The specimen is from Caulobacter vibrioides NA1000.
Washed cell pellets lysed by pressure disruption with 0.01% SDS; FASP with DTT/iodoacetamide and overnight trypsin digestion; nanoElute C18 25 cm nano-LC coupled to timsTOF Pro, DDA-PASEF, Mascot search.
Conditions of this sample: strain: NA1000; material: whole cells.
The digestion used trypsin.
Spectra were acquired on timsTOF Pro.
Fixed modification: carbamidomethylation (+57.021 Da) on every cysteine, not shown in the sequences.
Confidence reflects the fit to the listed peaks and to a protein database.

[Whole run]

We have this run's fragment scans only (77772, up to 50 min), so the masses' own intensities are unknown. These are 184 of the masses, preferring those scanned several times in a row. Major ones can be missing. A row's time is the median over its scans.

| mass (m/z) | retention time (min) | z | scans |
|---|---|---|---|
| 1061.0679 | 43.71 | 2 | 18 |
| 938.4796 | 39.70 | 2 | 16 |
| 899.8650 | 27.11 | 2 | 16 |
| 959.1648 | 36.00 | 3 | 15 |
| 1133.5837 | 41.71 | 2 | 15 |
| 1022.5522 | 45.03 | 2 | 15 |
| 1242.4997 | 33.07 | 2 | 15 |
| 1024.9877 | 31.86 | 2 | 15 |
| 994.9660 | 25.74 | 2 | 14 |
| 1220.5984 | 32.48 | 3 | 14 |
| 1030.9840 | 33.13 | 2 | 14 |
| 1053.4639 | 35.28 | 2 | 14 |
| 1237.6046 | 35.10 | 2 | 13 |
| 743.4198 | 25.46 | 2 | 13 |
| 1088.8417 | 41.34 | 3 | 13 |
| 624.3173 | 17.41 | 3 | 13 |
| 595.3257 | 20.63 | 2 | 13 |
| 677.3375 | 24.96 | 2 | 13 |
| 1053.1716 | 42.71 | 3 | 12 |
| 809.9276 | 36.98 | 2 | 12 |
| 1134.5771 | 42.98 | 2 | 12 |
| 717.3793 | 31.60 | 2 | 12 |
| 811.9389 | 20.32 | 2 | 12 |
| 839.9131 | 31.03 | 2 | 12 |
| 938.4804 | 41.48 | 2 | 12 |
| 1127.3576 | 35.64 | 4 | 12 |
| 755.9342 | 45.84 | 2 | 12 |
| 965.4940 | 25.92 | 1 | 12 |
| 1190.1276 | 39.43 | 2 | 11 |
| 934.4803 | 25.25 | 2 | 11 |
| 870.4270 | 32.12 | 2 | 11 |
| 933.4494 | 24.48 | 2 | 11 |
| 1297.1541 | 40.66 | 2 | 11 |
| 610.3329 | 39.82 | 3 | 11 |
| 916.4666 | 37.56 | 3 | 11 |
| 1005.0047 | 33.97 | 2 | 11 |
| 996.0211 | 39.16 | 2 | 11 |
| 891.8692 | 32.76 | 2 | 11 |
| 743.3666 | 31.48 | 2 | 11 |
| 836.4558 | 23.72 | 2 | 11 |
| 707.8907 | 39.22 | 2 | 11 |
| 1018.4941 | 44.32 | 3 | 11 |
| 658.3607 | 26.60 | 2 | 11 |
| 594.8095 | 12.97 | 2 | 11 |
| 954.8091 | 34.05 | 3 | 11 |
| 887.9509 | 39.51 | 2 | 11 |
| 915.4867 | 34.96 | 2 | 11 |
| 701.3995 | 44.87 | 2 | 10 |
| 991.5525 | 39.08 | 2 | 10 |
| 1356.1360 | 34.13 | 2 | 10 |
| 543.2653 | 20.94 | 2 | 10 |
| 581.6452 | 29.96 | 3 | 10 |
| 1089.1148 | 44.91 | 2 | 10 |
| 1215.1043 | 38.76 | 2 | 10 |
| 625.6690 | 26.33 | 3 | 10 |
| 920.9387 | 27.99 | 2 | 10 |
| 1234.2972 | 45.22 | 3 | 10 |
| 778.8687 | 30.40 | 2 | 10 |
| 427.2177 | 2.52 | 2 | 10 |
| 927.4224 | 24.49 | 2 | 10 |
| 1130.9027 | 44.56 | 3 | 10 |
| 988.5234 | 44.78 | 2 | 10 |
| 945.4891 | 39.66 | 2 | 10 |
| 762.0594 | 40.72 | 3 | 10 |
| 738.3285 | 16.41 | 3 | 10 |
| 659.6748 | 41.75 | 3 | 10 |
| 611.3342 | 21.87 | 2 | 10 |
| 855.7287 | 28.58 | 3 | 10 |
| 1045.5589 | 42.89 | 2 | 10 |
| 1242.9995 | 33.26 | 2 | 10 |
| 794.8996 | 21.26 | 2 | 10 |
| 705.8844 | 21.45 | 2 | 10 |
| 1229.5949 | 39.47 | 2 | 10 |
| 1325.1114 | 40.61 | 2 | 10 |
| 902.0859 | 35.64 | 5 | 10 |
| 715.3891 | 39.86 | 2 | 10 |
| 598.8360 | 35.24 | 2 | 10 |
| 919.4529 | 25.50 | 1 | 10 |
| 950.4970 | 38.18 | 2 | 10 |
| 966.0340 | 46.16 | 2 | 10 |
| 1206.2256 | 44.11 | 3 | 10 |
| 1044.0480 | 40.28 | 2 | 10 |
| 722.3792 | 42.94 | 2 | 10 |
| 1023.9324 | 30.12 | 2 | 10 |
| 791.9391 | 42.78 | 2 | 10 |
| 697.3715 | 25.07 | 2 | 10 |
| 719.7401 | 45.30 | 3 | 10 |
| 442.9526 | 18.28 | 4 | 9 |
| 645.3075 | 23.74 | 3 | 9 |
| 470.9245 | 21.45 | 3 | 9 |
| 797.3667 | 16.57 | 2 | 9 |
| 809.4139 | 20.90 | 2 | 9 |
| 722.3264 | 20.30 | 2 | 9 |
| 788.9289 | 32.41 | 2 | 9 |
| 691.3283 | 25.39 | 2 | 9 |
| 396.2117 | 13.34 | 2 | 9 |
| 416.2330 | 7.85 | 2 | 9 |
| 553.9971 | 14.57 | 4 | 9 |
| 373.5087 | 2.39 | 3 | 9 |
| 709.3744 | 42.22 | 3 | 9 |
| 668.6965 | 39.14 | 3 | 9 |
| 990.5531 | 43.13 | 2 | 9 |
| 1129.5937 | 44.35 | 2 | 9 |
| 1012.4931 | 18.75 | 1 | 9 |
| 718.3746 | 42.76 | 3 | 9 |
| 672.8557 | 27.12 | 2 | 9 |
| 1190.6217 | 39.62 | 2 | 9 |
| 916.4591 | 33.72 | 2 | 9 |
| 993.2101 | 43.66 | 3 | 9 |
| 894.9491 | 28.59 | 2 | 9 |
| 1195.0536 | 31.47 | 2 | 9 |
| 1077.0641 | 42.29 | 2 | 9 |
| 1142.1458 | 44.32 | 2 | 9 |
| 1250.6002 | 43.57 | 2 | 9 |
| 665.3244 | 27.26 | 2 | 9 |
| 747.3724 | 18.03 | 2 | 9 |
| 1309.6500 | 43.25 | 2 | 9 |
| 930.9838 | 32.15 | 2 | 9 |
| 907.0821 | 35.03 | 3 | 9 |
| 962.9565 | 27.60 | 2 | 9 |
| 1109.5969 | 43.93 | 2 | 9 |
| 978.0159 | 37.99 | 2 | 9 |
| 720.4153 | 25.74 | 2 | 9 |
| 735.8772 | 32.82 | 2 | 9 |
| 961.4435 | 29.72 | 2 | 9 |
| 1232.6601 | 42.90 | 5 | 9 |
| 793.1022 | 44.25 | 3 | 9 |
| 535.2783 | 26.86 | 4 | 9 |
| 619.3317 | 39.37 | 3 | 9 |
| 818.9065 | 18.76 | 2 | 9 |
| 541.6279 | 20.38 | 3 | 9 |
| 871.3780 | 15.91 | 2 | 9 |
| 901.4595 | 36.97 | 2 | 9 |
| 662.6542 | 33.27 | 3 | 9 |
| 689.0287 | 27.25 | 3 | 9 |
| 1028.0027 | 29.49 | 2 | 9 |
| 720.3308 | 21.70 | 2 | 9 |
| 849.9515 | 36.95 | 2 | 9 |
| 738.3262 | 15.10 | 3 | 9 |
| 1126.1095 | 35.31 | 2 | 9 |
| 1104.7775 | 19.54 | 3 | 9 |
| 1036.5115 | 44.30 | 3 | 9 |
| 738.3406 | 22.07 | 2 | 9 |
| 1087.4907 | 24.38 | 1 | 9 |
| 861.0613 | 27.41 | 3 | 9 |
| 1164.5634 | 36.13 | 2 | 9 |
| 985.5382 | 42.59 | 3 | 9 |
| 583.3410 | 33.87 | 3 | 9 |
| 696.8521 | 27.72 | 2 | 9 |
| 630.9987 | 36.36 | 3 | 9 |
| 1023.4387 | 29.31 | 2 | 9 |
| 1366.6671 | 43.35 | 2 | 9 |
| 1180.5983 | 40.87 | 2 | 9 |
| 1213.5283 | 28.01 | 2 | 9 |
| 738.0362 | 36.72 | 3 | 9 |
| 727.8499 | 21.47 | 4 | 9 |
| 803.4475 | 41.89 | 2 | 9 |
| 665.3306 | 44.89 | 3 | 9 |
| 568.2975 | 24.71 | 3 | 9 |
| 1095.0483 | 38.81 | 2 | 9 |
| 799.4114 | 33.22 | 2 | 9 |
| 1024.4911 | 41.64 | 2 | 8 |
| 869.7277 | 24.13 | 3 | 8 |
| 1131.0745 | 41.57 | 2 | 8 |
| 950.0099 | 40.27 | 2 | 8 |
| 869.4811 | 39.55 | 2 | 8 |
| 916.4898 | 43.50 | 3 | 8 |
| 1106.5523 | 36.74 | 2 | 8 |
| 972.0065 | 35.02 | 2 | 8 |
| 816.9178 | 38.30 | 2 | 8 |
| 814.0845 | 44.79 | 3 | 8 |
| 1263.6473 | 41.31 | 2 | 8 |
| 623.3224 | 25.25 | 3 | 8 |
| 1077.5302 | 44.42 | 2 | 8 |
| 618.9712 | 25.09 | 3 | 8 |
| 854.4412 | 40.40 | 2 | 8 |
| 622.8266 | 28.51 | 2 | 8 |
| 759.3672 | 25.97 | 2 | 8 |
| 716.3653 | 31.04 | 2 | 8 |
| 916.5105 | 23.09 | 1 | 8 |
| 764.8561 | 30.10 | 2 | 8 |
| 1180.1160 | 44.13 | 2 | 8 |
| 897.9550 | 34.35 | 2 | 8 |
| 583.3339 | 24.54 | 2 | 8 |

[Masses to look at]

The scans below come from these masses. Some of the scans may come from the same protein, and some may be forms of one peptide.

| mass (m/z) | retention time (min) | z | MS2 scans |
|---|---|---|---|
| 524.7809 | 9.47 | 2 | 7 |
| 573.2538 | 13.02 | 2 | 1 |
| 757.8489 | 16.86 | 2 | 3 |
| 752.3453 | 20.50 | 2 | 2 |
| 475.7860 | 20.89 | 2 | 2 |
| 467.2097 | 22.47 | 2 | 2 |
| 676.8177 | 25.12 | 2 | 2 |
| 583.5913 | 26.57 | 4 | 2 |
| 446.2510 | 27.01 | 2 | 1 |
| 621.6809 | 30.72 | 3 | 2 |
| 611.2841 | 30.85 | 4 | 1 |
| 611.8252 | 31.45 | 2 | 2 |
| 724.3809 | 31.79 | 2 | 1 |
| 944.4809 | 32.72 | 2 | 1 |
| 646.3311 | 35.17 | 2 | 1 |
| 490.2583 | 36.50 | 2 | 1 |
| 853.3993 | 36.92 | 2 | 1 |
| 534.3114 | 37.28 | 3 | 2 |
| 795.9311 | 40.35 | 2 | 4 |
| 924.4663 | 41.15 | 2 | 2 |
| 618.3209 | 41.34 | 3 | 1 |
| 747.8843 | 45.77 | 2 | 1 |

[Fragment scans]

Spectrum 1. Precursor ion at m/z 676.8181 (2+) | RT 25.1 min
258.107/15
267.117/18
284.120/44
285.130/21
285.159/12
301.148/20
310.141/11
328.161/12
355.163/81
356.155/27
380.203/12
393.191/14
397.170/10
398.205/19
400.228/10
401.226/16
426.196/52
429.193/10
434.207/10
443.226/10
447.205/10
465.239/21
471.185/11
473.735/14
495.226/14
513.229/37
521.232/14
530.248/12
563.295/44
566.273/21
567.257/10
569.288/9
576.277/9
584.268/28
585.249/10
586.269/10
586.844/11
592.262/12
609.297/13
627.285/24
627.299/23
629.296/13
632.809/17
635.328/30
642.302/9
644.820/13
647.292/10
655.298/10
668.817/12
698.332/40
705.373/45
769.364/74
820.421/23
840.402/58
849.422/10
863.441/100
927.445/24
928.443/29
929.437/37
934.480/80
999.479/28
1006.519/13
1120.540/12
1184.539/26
Assignments: 393.191 y3 +AM[Oxidation]R, 627.285 y5 +YA, 698.332 y6 +A, 769.364 y7 +A, 840.402 y8 +A, 927.445 y9 +S, 1184.539 y12 +DAA, 284.120 b3 +APD, 355.163 b4 +A, 426.196 b5 +A, 513.229 b6 +S, 584.268 b7 +A, 655.298 b8 +A, 400.228 y4-CH4SO, 447.205 y4-NH3, 563.295 y5-CH4SO, 863.441 y9-CH4SO, 1120.540 y12-CH4SO, 495.226 b6-H2O, 398.205 a5, 644.820 p-CH4SO²⁺, 258.107 internal DAA, 301.148 internal AASA
ID: APDAASAAAYAAM[Oxidation]R (prob. 0.99)
From: Ribonucleoside-diphosphate reductase (CCNA_03607, A0A0H3CC10)

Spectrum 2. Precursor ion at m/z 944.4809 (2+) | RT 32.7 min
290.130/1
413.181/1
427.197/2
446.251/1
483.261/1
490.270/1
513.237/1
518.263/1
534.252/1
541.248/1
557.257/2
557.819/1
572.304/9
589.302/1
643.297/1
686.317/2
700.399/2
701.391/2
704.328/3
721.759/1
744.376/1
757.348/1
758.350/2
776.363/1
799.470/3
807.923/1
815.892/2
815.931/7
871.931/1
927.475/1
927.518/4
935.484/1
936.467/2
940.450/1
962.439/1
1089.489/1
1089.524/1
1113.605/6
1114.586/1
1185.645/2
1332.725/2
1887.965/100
Assignments: 572.304 y6, 700.399 y7 +K, 799.470 y8 +V, 927.518 y9 +Q, 1113.605 y10 +W, 815.931 y15²⁺, 557.257 b6, 704.328 b7 +F, 1089.489 b10 +AWQ, 871.931 y16-NH3²⁺, 686.317 b7-H2O, 757.348 b8-H2O, 935.484 p-H2O²⁺, 1887.965 p, 518.263 internal PTTFA
ID: AGEPTTFAWQVKPGAEAK (prob. 0.90)
From: Stalk-specific protein X (stpX, A0A0H3C927)

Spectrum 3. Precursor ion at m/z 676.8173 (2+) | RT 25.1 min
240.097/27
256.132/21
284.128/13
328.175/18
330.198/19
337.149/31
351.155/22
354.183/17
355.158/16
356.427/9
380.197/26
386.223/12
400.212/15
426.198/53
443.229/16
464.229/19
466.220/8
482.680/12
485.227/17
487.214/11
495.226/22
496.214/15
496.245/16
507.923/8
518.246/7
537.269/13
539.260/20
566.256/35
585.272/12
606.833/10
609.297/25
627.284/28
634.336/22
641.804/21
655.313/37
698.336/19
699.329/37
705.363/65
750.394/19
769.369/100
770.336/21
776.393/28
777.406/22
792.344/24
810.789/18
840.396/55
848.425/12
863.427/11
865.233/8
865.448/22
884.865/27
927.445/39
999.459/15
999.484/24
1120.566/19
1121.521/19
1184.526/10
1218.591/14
Same precursor as scan 1 and at about the same time. Recurring here: scan 1's b5, b8, y5, y6, y7, y8, y9 and y12.
Assignments: 464.229 y4, 627.284 y5 +Y, 698.336 y6 +A, 769.369 y7 +A, 840.396 y8 +A, 927.445 y9 +S, 1184.526 y12 +DAA, 284.128 b3 +APD, 355.158 b4 +A, 426.198 b5 +A, 655.313 b8 +SAA, 634.336 y6-CH4SO, 337.149 b4-H2O, 495.226 b6-H2O, 566.256 b7-H2O, 256.132 a3
ID: APDAASAAAYAAM[Oxidation]R (prob. 0.99)
From: Ribonucleoside-diphosphate reductase (CCNA_03607, A0A0H3CC10)

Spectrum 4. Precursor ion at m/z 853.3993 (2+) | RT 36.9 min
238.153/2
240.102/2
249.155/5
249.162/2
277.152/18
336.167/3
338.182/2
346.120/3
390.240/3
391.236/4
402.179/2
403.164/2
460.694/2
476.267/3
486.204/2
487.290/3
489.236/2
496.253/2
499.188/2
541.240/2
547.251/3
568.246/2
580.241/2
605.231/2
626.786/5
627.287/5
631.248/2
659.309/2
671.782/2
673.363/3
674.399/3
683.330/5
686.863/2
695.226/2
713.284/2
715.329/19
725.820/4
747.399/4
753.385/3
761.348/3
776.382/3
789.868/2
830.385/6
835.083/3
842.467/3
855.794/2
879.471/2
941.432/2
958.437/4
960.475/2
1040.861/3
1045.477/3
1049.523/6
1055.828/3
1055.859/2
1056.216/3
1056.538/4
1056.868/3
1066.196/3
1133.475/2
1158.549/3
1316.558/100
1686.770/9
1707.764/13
Assignments: 1316.558 y11, 715.329 y12²⁺ +L, 277.152 b2 +YL, 390.240 b3 +L, 487.290 b4 +P, 673.363 b6 +GE, 683.330 y12-CH4SO²⁺, 249.162 a2
ID: YLLPGESYQDM[Oxidation]FAR (prob. 0.90)
From: Ribonucleoside-diphosphate reductase (CCNA_03607, A0A0H3CC10)

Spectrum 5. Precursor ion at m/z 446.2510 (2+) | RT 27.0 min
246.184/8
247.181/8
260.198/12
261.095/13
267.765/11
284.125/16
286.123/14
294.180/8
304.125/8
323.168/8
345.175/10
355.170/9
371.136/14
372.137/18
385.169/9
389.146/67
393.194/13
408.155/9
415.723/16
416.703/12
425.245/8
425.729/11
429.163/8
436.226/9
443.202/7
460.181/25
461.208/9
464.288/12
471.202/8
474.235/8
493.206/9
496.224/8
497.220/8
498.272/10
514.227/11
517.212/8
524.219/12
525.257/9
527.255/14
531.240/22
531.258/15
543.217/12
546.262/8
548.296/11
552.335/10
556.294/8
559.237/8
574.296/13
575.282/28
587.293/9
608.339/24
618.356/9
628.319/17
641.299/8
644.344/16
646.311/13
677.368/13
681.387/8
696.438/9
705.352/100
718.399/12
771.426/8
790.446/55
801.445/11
Assignments: 246.184 y2 +VK, 464.288 y4 +FA, 608.339 y6 +GS, 677.368 y7 +S[Dehydrated], 790.446 y8 +L, 575.282 b6, 646.311 b7 +A, 323.168 b4-H2O, 628.319 b7-H2O
ID: TLS[Dehydrated]GSFAVK (prob. 0.85)
From: Ribonucleoside-diphosphate reductase (CCNA_03607, A0A0H3CC10)

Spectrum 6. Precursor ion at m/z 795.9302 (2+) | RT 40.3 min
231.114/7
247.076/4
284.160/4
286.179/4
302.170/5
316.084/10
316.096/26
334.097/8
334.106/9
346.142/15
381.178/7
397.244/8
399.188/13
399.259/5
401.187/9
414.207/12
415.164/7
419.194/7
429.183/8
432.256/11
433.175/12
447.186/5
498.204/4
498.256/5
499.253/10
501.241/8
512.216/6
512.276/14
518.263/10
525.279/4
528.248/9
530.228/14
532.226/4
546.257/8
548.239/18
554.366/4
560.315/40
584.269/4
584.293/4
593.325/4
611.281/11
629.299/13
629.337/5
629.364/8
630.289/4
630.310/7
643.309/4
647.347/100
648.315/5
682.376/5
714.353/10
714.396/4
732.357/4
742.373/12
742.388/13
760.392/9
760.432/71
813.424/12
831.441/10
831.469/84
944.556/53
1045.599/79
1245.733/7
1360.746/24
Assignments: 432.256 y4, 560.315 y5 +Q, 647.347 y6 +S, 760.432 y7 +I, 831.469 y8 +A, 944.556 y9 +L, 1045.599 y10 +T, 1360.746 y13 +DSL, 231.114 b2 +VM, 346.142 b3 +D, 433.175 b4 +S, 546.257 b5 +L, 760.392 b7 +TL, 629.337 y6-H2O, 415.164 b4-H2O, 528.248 b5-H2O, 629.299 b6-H2O, 742.388 b7-H2O, 813.424 b8-H2O, 518.263 a5, 247.076 internal MD, 284.160 internal SLT-H2O, 286.179 internal TLA, 302.170 internal SLT, 316.096 internal MDS-H2O, 334.106 internal MDS, 399.259 internal LTLA
ID: VMDSLTLAISQGSLR (prob. 0.99)
From: Ribonucleoside-diphosphate reductase (CCNA_03607, A0A0H3CC10)

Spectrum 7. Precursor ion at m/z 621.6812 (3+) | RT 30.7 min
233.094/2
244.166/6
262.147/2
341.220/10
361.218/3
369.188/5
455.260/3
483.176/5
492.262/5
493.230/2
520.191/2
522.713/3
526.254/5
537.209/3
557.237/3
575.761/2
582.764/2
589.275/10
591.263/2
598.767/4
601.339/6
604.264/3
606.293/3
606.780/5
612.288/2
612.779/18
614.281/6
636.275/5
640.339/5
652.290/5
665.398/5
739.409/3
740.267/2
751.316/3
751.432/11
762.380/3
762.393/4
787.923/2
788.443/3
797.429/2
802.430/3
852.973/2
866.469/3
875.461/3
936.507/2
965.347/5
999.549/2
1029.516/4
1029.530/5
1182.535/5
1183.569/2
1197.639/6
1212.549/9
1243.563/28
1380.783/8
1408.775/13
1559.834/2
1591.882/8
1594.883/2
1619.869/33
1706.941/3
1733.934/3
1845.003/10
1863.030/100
Assignments: 244.166 y2 +PK, 455.260 y4 +PN, 665.398 y6 +PI, 1706.941 y16, 369.188 b3 +RPD, 640.339 b6 +GTL, 739.409 b7 +V, 1408.775 b13, 1619.869 b15 +PN, 1380.783 a13, 1591.882 a15, 1863.030 p
ID: RPDGTLVTAMRPIPNPK (prob. 0.90)
From: Stalk-specific protein X (stpX, A0A0H3C927)
Looks chimeric with: LTYDPEALPPK, charge 2, m/z 622.33; its peaks: 341.220 y3, 493.230 b4, 751.432 y7, 1029.530 y9

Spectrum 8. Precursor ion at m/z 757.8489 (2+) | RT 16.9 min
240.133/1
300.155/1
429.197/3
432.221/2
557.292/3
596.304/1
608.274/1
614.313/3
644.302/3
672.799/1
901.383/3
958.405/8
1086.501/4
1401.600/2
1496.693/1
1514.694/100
Assignments: 432.221 y4, 644.302 y6 +PD, 901.383 y8 +PC, 958.405 y9 +G, 1086.501 y10 +K, 608.274 y11²⁺ +E, 672.799 y12²⁺ +E, 1401.600 y13 +G, 300.155 b3 +LGE, 429.197 b4 +E, 557.292 b5 +K, 614.313 b6 +G, 596.304 b6-H2O, 1514.694 p
ID: LGEEKGPCPDAADR (prob. 0.99)
From: Ribonucleoside-diphosphate reductase (CCNA_03607, A0A0H3CC10)

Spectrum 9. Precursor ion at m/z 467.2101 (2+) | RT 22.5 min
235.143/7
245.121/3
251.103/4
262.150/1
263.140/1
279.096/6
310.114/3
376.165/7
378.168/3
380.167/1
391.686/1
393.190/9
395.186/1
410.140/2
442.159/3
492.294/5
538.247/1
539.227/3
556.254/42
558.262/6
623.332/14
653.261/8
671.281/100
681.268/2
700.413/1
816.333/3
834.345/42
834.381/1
Assignments: 262.150 y2 +SR, 393.190 y3 +M, 556.254 y4 +Y, 671.281 y5 +D, 834.345 y6 +Y, 263.140 b2 +VY, 378.168 b3 +D, 245.121 y2-NH3, 376.165 y3-NH3, 538.247 y4-H2O, 539.227 y4-NH3, 653.261 y5-H2O, 816.333 y6-H2O, 235.143 a2, 251.103 internal YD-CO, 279.096 internal YD, 410.140 internal DYM, 442.159 internal YDY
ID: VYDYMSR (prob. 0.99)
From: Ribonucleoside-diphosphate reductase (CCNA_03607, A0A0H3CC10)

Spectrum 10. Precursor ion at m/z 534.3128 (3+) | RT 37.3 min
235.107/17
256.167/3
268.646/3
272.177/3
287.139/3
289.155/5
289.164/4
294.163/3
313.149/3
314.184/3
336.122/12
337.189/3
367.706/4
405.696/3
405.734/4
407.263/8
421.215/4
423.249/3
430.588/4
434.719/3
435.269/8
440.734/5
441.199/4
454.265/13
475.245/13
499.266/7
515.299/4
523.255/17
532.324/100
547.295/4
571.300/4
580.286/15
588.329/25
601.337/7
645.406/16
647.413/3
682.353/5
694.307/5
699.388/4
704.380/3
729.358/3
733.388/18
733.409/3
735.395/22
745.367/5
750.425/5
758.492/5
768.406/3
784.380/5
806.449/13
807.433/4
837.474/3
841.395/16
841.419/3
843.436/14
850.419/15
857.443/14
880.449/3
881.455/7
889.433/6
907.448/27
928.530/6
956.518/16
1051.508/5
Assignments: 435.269 y3 +FIR, 532.324 y4 +P, 645.406 y5 +I, 758.492 y6 +I, 699.388 b7, 843.436 b9 +SG, 956.518 b10 +I, 515.299 y4-NH3, 682.353 b7-NH3, 768.406 b8-H2O, 314.184 internal KGQ
ID: VKGQGQTSGIIPFIR (prob. 0.90)
From: Ribonucleoside-diphosphate reductase (CCNA_03607, A0A0H3CC10)

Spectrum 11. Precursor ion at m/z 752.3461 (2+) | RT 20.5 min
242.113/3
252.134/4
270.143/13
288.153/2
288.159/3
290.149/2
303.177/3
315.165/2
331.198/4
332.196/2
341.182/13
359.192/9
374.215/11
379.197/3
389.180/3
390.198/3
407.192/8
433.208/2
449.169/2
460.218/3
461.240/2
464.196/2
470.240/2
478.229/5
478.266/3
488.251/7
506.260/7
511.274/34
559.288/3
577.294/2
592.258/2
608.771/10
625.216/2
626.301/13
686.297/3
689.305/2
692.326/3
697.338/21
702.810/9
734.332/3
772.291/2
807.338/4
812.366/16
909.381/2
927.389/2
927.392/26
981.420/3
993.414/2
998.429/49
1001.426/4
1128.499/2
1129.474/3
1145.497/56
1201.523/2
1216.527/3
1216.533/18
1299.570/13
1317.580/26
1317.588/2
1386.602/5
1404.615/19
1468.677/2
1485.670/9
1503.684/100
Assignments: 303.177 y2 +QR, 374.215 y3 +A, 511.274 y4 +H, 626.301 y5 +D, 697.338 y6 +A, 812.366 y7 +D, 927.392 y8 +D, 464.196 y8²⁺, 998.429 y9 +A, 1145.497 y10 +F, 1216.533 y11 +A, 608.771 y11²⁺, 1317.580 y12 +T, 1404.615 y13 +S, 702.810 y13²⁺, 288.153 b3 +VST, 359.192 b4 +A, 506.260 b5 +F, 577.294 b6 +A, 692.326 b7 +D, 993.414 b10 +DAD, 1201.523 b12 +HA, 909.381 y8-H2O, 1299.570 y12-H2O, 1386.602 y13-H2O, 270.143 b3-H2O, 341.182 b4-H2O, 488.251 b5-H2O, 559.288 b6-H2O, 592.258 b12-H2O²⁺, 331.198 a4, 478.266 a5, 1503.684 p, 290.149 internal AFA, 407.192 internal STAF, 449.169 internal FADD
ID: VSTAFADDADHAQR (prob. 0.99)
From: Ribonucleoside-diphosphate reductase (CCNA_03607, A0A0H3CC10)

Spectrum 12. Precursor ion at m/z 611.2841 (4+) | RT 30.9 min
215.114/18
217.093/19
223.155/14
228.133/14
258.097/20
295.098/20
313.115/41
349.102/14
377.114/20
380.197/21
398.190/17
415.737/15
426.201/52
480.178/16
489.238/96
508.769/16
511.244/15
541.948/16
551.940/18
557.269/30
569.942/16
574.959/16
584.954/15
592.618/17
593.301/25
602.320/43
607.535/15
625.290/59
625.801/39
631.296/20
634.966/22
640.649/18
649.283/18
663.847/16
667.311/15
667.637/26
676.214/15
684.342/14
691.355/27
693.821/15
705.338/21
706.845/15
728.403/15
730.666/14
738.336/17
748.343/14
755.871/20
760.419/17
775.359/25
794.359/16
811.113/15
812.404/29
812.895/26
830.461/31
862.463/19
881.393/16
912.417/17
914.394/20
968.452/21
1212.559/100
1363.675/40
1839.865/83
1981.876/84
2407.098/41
Assignments: 489.238 y4, 602.320 y5 +L, 557.269 y10²⁺, 625.801 y11²⁺ +H, 1363.675 y12 +L, 755.871 y13²⁺ +M[Oxidation], 812.404 y14²⁺ +I, 584.954 y15³⁺ +E, 1839.865 y16 +S, 667.311 y17³⁺ +C, 1981.876 y17-H2O, 313.115 b3-NH3, 426.201 b4-NH3, 914.394 b8-H2O, 968.452 b17-H2O²⁺, 377.114 internal CSE, 398.190 internal M[Oxidation]LH
ID: QSNLCSEIM[Oxidation]LHTGTDHLGQER (prob. 0.99)
From: Ribonucleoside-diphosphate reductase (CCNA_03607, A0A0H3CC10)

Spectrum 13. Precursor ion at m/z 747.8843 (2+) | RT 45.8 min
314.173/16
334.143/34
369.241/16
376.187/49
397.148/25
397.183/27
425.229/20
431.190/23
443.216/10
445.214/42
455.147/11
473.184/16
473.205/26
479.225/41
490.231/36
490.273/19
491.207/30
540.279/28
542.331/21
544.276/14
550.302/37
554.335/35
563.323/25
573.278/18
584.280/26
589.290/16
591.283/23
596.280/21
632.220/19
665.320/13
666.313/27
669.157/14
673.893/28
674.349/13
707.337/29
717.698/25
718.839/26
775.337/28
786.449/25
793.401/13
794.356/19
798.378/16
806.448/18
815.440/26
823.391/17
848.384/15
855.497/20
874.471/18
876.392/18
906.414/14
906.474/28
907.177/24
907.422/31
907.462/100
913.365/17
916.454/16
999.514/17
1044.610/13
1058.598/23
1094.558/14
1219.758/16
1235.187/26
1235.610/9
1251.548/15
Assignments: 550.302 y4, 665.320 y5 +D, 906.474 y7 +LQ, 674.349 y11²⁺, 376.187 b3 +FLD, 490.231 b4 +N, 589.290 b5 +V, 473.205 b4-NH3
ID: FLDNVLQDFIDR (prob. 0.90)
From: Ribonucleoside-diphosphate reductase (CCNA_03607, A0A0H3CC10)

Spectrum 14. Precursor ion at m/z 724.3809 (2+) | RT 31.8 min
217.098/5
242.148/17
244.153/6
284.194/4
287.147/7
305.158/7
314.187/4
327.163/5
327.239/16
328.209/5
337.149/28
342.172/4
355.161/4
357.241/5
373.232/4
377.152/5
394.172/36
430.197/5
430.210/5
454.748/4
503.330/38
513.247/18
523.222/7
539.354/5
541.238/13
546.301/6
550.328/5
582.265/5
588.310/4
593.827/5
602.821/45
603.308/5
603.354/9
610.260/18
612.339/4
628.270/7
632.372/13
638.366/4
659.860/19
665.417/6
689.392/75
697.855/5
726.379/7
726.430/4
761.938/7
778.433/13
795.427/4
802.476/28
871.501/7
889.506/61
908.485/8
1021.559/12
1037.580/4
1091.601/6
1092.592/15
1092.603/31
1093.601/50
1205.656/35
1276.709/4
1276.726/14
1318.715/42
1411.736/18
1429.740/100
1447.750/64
Assignments: 503.330 y4, 632.372 y5 +E, 689.392 y6 +G, 802.476 y7 +L, 889.506 y8 +S, 1093.601 y10 +GF, 1318.715 y12 +PQ, 659.860 y12²⁺, 355.161 b3 +EPQ, 871.501 y8-H2O, 602.821 y11-NH3²⁺, 337.149 b3-H2O, 394.172 b4-H2O, 541.238 b5-H2O, 628.270 b6-H2O, 327.163 a3, 1447.750 p, 430.210 internal PQGF
ID: EPQGFSLGEISKR (prob. 0.99)
From: Stalk-specific protein X (stpX, A0A0H3C927)
Looks chimeric with: AVAIAIEDIKTSSK, charge 2, m/z 723.41; its peaks: 242.148 b3, 539.354 b6, 778.433 y7, 1091.601 y10

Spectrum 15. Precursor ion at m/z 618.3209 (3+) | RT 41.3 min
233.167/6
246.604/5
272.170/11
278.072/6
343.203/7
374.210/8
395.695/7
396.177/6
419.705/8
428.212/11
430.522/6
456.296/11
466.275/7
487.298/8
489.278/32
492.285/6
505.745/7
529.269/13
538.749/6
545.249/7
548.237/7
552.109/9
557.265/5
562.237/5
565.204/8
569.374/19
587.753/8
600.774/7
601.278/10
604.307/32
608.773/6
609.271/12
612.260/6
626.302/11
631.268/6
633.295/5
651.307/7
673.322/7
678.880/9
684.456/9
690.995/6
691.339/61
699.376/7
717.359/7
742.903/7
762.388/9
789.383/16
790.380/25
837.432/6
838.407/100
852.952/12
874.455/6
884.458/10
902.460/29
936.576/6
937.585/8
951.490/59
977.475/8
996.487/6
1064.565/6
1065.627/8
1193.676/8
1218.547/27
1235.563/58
Assignments: 489.278 y4, 604.307 y5 +D, 691.339 y6 +S, 838.407 y7 +F, 419.705 y7²⁺, 951.490 y8 +I, 1064.565 y9 +L, 343.203 b3 +LQT, 529.269 b5 +GE, 789.383 b7 +PY, 902.460 b8 +L, 673.322 y6-H2O, 884.458 b8-H2O, 374.210 internal PYL
ID: LQTGEPYLIFSDTVNR (prob. 0.99)
From: Ribonucleoside-diphosphate reductase (CCNA_03607, A0A0H3CC10)

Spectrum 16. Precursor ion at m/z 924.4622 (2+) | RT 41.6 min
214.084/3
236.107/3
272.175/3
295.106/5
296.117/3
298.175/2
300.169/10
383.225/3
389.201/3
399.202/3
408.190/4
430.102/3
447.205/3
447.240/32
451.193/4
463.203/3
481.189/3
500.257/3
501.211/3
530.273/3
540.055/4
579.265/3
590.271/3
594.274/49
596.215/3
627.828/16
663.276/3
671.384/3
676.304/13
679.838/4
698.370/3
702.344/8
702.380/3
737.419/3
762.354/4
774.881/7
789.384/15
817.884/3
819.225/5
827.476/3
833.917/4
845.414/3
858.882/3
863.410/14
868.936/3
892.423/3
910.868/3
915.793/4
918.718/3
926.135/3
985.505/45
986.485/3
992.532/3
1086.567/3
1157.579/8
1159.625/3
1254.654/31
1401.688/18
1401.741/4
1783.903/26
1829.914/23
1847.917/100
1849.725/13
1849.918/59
Assignments: 676.304 y7, 789.384 y8 +L, 985.505 y10 +PV, 1086.567 y11 +T, 1157.579 y12 +A, 1254.654 y13 +P, 627.828 y13²⁺, 1401.688 y14 +M[Oxidation], 774.881 y15²⁺ +F, 300.169 b2 +LW, 447.240 b3 +F, 594.274 b4 +M[Oxidation], 762.354 b6 +PA, 863.410 b7 +T, 530.273 b4-CH4SO, 698.370 b6-CH4SO, 845.414 b7-H2O, 272.175 a2, 1847.917 p, 298.175 internal TPV, 463.203 internal FM[Oxidation]PA, 481.189 internal WFM[Oxidation]
ID: LWFM[Oxidation]PATPVLSNGGADR (prob. 0.99)
From: Ribonucleoside-diphosphate reductase (CCNA_03607, A0A0H3CC10)

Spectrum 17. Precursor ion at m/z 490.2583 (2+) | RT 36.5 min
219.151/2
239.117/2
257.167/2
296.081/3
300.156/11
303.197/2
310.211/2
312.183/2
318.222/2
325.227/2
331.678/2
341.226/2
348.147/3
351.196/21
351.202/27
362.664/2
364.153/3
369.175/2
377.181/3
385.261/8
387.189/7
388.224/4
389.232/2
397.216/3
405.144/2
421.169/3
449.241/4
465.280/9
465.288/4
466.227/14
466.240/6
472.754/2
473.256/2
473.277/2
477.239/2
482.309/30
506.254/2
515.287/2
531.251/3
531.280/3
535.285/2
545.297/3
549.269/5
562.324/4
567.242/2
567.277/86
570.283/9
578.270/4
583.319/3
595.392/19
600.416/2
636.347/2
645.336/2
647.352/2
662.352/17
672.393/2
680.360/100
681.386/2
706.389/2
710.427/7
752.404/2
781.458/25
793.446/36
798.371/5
Assignments: 351.202 y3 +FGK, 466.227 y4 +D, 567.277 y5 +T, 680.360 y6 +L, 793.446 y7 +L, 300.156 b3 +DAL, 549.269 y5-H2O, 662.352 y6-H2O, 331.678 y6-H2O²⁺, 388.224 y7-H2O²⁺, 421.169 internal TDFG
ID: DALLTDFGK (prob. 0.99)
From: Ribonucleoside-diphosphate reductase (CCNA_03607, A0A0H3CC10)

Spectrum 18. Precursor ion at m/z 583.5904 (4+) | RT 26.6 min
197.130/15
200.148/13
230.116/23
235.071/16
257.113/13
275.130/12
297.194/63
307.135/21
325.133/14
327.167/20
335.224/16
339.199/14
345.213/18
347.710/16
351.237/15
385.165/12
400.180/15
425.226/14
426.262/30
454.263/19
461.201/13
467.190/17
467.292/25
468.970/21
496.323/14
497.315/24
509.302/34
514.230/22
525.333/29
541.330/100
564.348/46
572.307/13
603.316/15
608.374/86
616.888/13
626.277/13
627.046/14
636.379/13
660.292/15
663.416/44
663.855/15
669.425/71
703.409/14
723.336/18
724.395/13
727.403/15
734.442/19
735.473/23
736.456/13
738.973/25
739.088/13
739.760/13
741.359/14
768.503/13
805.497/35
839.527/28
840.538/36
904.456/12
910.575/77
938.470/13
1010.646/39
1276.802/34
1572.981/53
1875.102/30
Assignments: 345.213 y3 +TPK, 541.330 y5 +PV, 669.425 y6 +K, 335.224 y6²⁺, 768.503 y7 +V, 839.527 y8 +A, 910.575 y9 +A, 1276.802 y13, 468.970 y14³⁺ +K, 1572.981 y16 +PA, 1875.102 y20, 496.323 y10-H2O²⁺, 741.359 b8-H2O, 603.316 b13-H2O²⁺, 297.194 internal PAK, 327.167 internal SAPA, 564.348 internal PAKPAV
ID: VQTQGSSAPAKPAVVAAVKPVTPK (prob. 0.90)
From: Stalk-specific protein X (stpX, A0A0H3C927)

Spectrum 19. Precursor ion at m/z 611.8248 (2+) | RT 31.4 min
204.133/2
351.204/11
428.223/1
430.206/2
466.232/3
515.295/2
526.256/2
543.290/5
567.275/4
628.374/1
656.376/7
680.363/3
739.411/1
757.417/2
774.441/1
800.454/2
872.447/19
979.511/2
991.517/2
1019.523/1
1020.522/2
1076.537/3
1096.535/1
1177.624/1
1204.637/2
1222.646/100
Relative to scan 17, the neutral mass is about 243.13 Da heavier. Shared peaks include scan 17's y3, y4, y5 and y6. Moved by the same mass: scan 17's b3 to 543.290 (b5 here).
Assignments: 204.133 y2 +GK, 351.204 y3 +F, 466.232 y4 +D, 567.275 y5 +T, 680.363 y6 +L, 979.511 y9 +DAL, 430.206 b4, 543.290 b5 +L, 656.376 b6 +L, 757.417 b7 +T, 872.447 b8 +D, 1019.523 b9 +F, 1076.537 b10 +G, 526.256 b5-NH3, 739.411 b7-H2O, 515.295 a5, 991.517 a9, 1222.646 p
ID: SRDALLTDFGK (prob. 0.99)
From: Ribonucleoside-diphosphate reductase (CCNA_03607, A0A0H3CC10)

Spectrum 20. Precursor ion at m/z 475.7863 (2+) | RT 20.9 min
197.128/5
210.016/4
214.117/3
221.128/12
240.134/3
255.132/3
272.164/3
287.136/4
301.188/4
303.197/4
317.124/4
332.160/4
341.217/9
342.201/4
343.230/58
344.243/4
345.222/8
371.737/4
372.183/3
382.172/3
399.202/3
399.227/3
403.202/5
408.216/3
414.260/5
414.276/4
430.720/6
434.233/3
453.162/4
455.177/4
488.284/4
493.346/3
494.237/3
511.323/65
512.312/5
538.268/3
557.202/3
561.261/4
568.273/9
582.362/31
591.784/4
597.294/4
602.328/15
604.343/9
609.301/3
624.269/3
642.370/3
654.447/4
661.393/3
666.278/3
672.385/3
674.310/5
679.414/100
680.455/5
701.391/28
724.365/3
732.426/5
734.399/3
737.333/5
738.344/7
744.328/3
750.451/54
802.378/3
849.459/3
Assignments: 343.230 y3 +PVK, 414.276 y4 +A, 511.323 y5 +P, 582.362 y6 +A, 679.414 y7 +P, 750.451 y8 +A, 272.164 b3 +TVA, 197.128 internal PV, 240.134 internal APA
ID: TVAPAPAPVK (prob. 0.99)
From: Stalk-specific protein X (stpX, A0A0H3C927)

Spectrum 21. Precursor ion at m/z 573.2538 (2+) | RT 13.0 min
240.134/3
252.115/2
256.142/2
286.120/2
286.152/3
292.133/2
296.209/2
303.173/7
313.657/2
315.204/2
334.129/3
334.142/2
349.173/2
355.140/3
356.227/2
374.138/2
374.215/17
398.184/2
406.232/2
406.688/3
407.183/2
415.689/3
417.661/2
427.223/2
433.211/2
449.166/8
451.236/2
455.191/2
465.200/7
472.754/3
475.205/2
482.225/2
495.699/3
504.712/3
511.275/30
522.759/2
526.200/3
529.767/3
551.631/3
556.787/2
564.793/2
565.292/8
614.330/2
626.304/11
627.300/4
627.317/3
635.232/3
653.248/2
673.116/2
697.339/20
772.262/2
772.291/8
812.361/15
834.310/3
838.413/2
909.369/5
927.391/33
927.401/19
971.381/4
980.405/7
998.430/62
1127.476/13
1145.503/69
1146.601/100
Against scan 11, the neutral mass is about 358.18 Da lighter. Recurring here: scan 11's y2, y3, y4, y5, y6, y7, y8 and y9. Shifted by that mass: that scan's b7 to 334.142 (b3 here), b10 to 635.232 (b6 here).
Assignments: 303.173 y2 +QR, 374.215 y3 +A, 511.275 y4 +H, 626.304 y5 +D, 313.657 y5²⁺, 697.339 y6 +A, 349.173 y6²⁺, 812.361 y7 +D, 406.688 y7²⁺, 927.391 y8 +D, 998.430 y9 +A, 334.142 b3 +FAD, 449.166 b4 +D, 635.232 b6 +AD, 772.291 b7 +H, 971.381 b9 +AQ, 286.152 y2-NH3, 909.369 y8-H2O, 455.191 y8-H2O²⁺, 980.405 y9-H2O, 1145.503 p
ID: FADDADHAQR (prob. 0.99)
From: Ribonucleoside-diphosphate reductase (CCNA_03607, A0A0H3CC10)

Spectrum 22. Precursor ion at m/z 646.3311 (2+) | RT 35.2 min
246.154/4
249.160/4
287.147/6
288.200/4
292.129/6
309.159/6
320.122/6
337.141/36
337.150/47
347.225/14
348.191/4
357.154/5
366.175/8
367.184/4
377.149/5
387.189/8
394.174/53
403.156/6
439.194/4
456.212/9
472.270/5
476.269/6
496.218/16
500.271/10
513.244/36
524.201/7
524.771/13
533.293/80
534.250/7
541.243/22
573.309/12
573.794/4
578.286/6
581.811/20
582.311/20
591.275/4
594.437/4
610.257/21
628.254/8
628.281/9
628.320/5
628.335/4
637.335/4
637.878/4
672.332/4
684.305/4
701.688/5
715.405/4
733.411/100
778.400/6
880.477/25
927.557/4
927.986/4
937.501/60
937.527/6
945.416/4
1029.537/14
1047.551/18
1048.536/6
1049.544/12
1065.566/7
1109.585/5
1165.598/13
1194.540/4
Against scan 14, this peptide measures about 156.10 Da lighter. Shifted by that mass: scan 14's y4 to 347.225 (y3 here), y5 to 476.269 (y4 here), y6 to 533.293 (y5 here), y8 to 733.411 (y7 here), y10 to 937.501 (y9 here).
Assignments: 347.225 y3 +ISK, 476.269 y4 +E, 533.293 y5 +G, 733.411 y7 +SL, 880.477 y8 +F, 937.501 y9 +G, 1065.566 y10 +Q, 581.811 y11²⁺ +P, 945.416 b9, 715.405 y7-H2O, 1047.551 y10-H2O, 1048.536 y10-NH3, 524.771 y10-NH3²⁺, 337.150 b3-H2O, 394.174 b4-H2O, 541.243 b5-H2O, 628.281 b6-H2O, 637.335 p-H2O²⁺, 292.129 internal GFS, 348.191 internal FSL, 387.189 internal SLGE, 582.311 y11²⁺+i
ID: EPQGFSLGEISK (prob. 0.99)
From: Stalk-specific protein X (stpX, A0A0H3C927)

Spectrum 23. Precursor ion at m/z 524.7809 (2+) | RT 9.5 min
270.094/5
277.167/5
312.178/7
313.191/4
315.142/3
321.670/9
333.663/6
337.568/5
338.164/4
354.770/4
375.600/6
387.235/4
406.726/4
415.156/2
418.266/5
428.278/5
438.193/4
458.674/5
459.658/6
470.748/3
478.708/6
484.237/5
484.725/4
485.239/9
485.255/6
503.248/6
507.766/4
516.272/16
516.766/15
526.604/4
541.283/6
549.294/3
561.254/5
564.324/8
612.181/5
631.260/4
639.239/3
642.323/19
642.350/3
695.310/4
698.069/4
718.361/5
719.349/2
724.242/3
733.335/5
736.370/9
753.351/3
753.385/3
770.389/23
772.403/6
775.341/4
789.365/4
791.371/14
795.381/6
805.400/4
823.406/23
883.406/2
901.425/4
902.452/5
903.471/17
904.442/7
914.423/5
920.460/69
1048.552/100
Assignments: 564.324 y4, 736.370 y6 +GD, 823.406 y7 +S, 920.460 y8 +P, 313.191 b3 +KPS, 485.239 b5 +GD, 902.452 b8 +FNR, 718.361 y6-H2O, 719.349 y6-NH3, 805.400 y7-H2O, 516.272 p-NH3²⁺, 1048.552 p
ID: KPSGDFNRK (prob. 0.99)
From: Ribonucleoside-diphosphate reductase (CCNA_03607, A0A0H3CC10)

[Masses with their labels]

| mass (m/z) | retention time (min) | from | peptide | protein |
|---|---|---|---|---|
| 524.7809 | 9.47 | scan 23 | KPSGDFNRK | Ribonucleoside-diphosphate reductase (A0A0H3CC10) |
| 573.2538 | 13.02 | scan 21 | FADDADHAQR | Ribonucleoside-diphosphate reductase (A0A0H3CC10) |
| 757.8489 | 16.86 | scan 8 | LGEEKGPCPDAADR | Ribonucleoside-diphosphate reductase (A0A0H3CC10) |
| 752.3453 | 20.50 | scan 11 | VSTAFADDADHAQR | Ribonucleoside-diphosphate reductase (A0A0H3CC10) |
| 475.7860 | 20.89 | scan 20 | TVAPAPAPVK | stpX |
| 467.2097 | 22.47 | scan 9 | VYDYMSR | Ribonucleoside-diphosphate reductase (A0A0H3CC10) |
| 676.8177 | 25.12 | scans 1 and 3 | APDAASAAAYAAM[Oxidation]R | Ribonucleoside-diphosphate reductase (A0A0H3CC10) |
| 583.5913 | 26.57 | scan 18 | VQTQGSSAPAKPAVVAAVKPVTPK | stpX |
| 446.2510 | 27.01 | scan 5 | TLS[Dehydrated]GSFAVK | Ribonucleoside-diphosphate reductase (A0A0H3CC10) |
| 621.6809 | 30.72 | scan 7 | RPDGTLVTAMRPIPNPK | stpX |
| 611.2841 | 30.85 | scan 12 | QSNLCSEIM[Oxidation]LHTGTDHLGQER | Ribonucleoside-diphosphate reductase (A0A0H3CC10) |
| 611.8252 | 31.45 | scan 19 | SRDALLTDFGK | Ribonucleoside-diphosphate reductase (A0A0H3CC10) |
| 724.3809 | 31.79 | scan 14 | EPQGFSLGEISKR | stpX |
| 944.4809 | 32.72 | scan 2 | AGEPTTFAWQVKPGAEAK | stpX |
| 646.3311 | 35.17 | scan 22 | EPQGFSLGEISK | stpX |
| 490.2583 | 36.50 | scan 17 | DALLTDFGK | Ribonucleoside-diphosphate reductase (A0A0H3CC10) |
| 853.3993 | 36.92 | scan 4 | YLLPGESYQDM[Oxidation]FAR | Ribonucleoside-diphosphate reductase (A0A0H3CC10) |
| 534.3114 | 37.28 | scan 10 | VKGQGQTSGIIPFIR | Ribonucleoside-diphosphate reductase (A0A0H3CC10) |
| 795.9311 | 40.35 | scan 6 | VMDSLTLAISQGSLR | Ribonucleoside-diphosphate reductase (A0A0H3CC10) |
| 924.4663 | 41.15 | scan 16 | LWFM[Oxidation]PATPVLSNGGADR | Ribonucleoside-diphosphate reductase (A0A0H3CC10) |
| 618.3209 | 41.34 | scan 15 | LQTGEPYLIFSDTVNR | Ribonucleoside-diphosphate reductase (A0A0H3CC10) |
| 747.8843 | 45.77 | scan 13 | FLDNVLQDFIDR | Ribonucleoside-diphosphate reductase (A0A0H3CC10) |

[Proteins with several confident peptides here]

- Scans 1, 3, 4, 5, 6, 8, 9, 10, 11, 12, 13, 15, 16, 17, 19, 21 and 23: 16 peptides of Ribonucleoside-diphosphate reductase (CCNA_03607, A0A0H3CC10). These scans cover residues 41-51, 58-109, 158-187, 210-218, 270-285, 300-320, 350-375, 424-437 and 478-486 of its 627 residues.
- Scans 2, 7, 14, 18, 20 and 22: 6 peptides of Stalk-specific protein X (stpX, A0A0H3C927). These scans cover residues 100-116, 133-166, 285-302 and 318-330 of its 642 residues.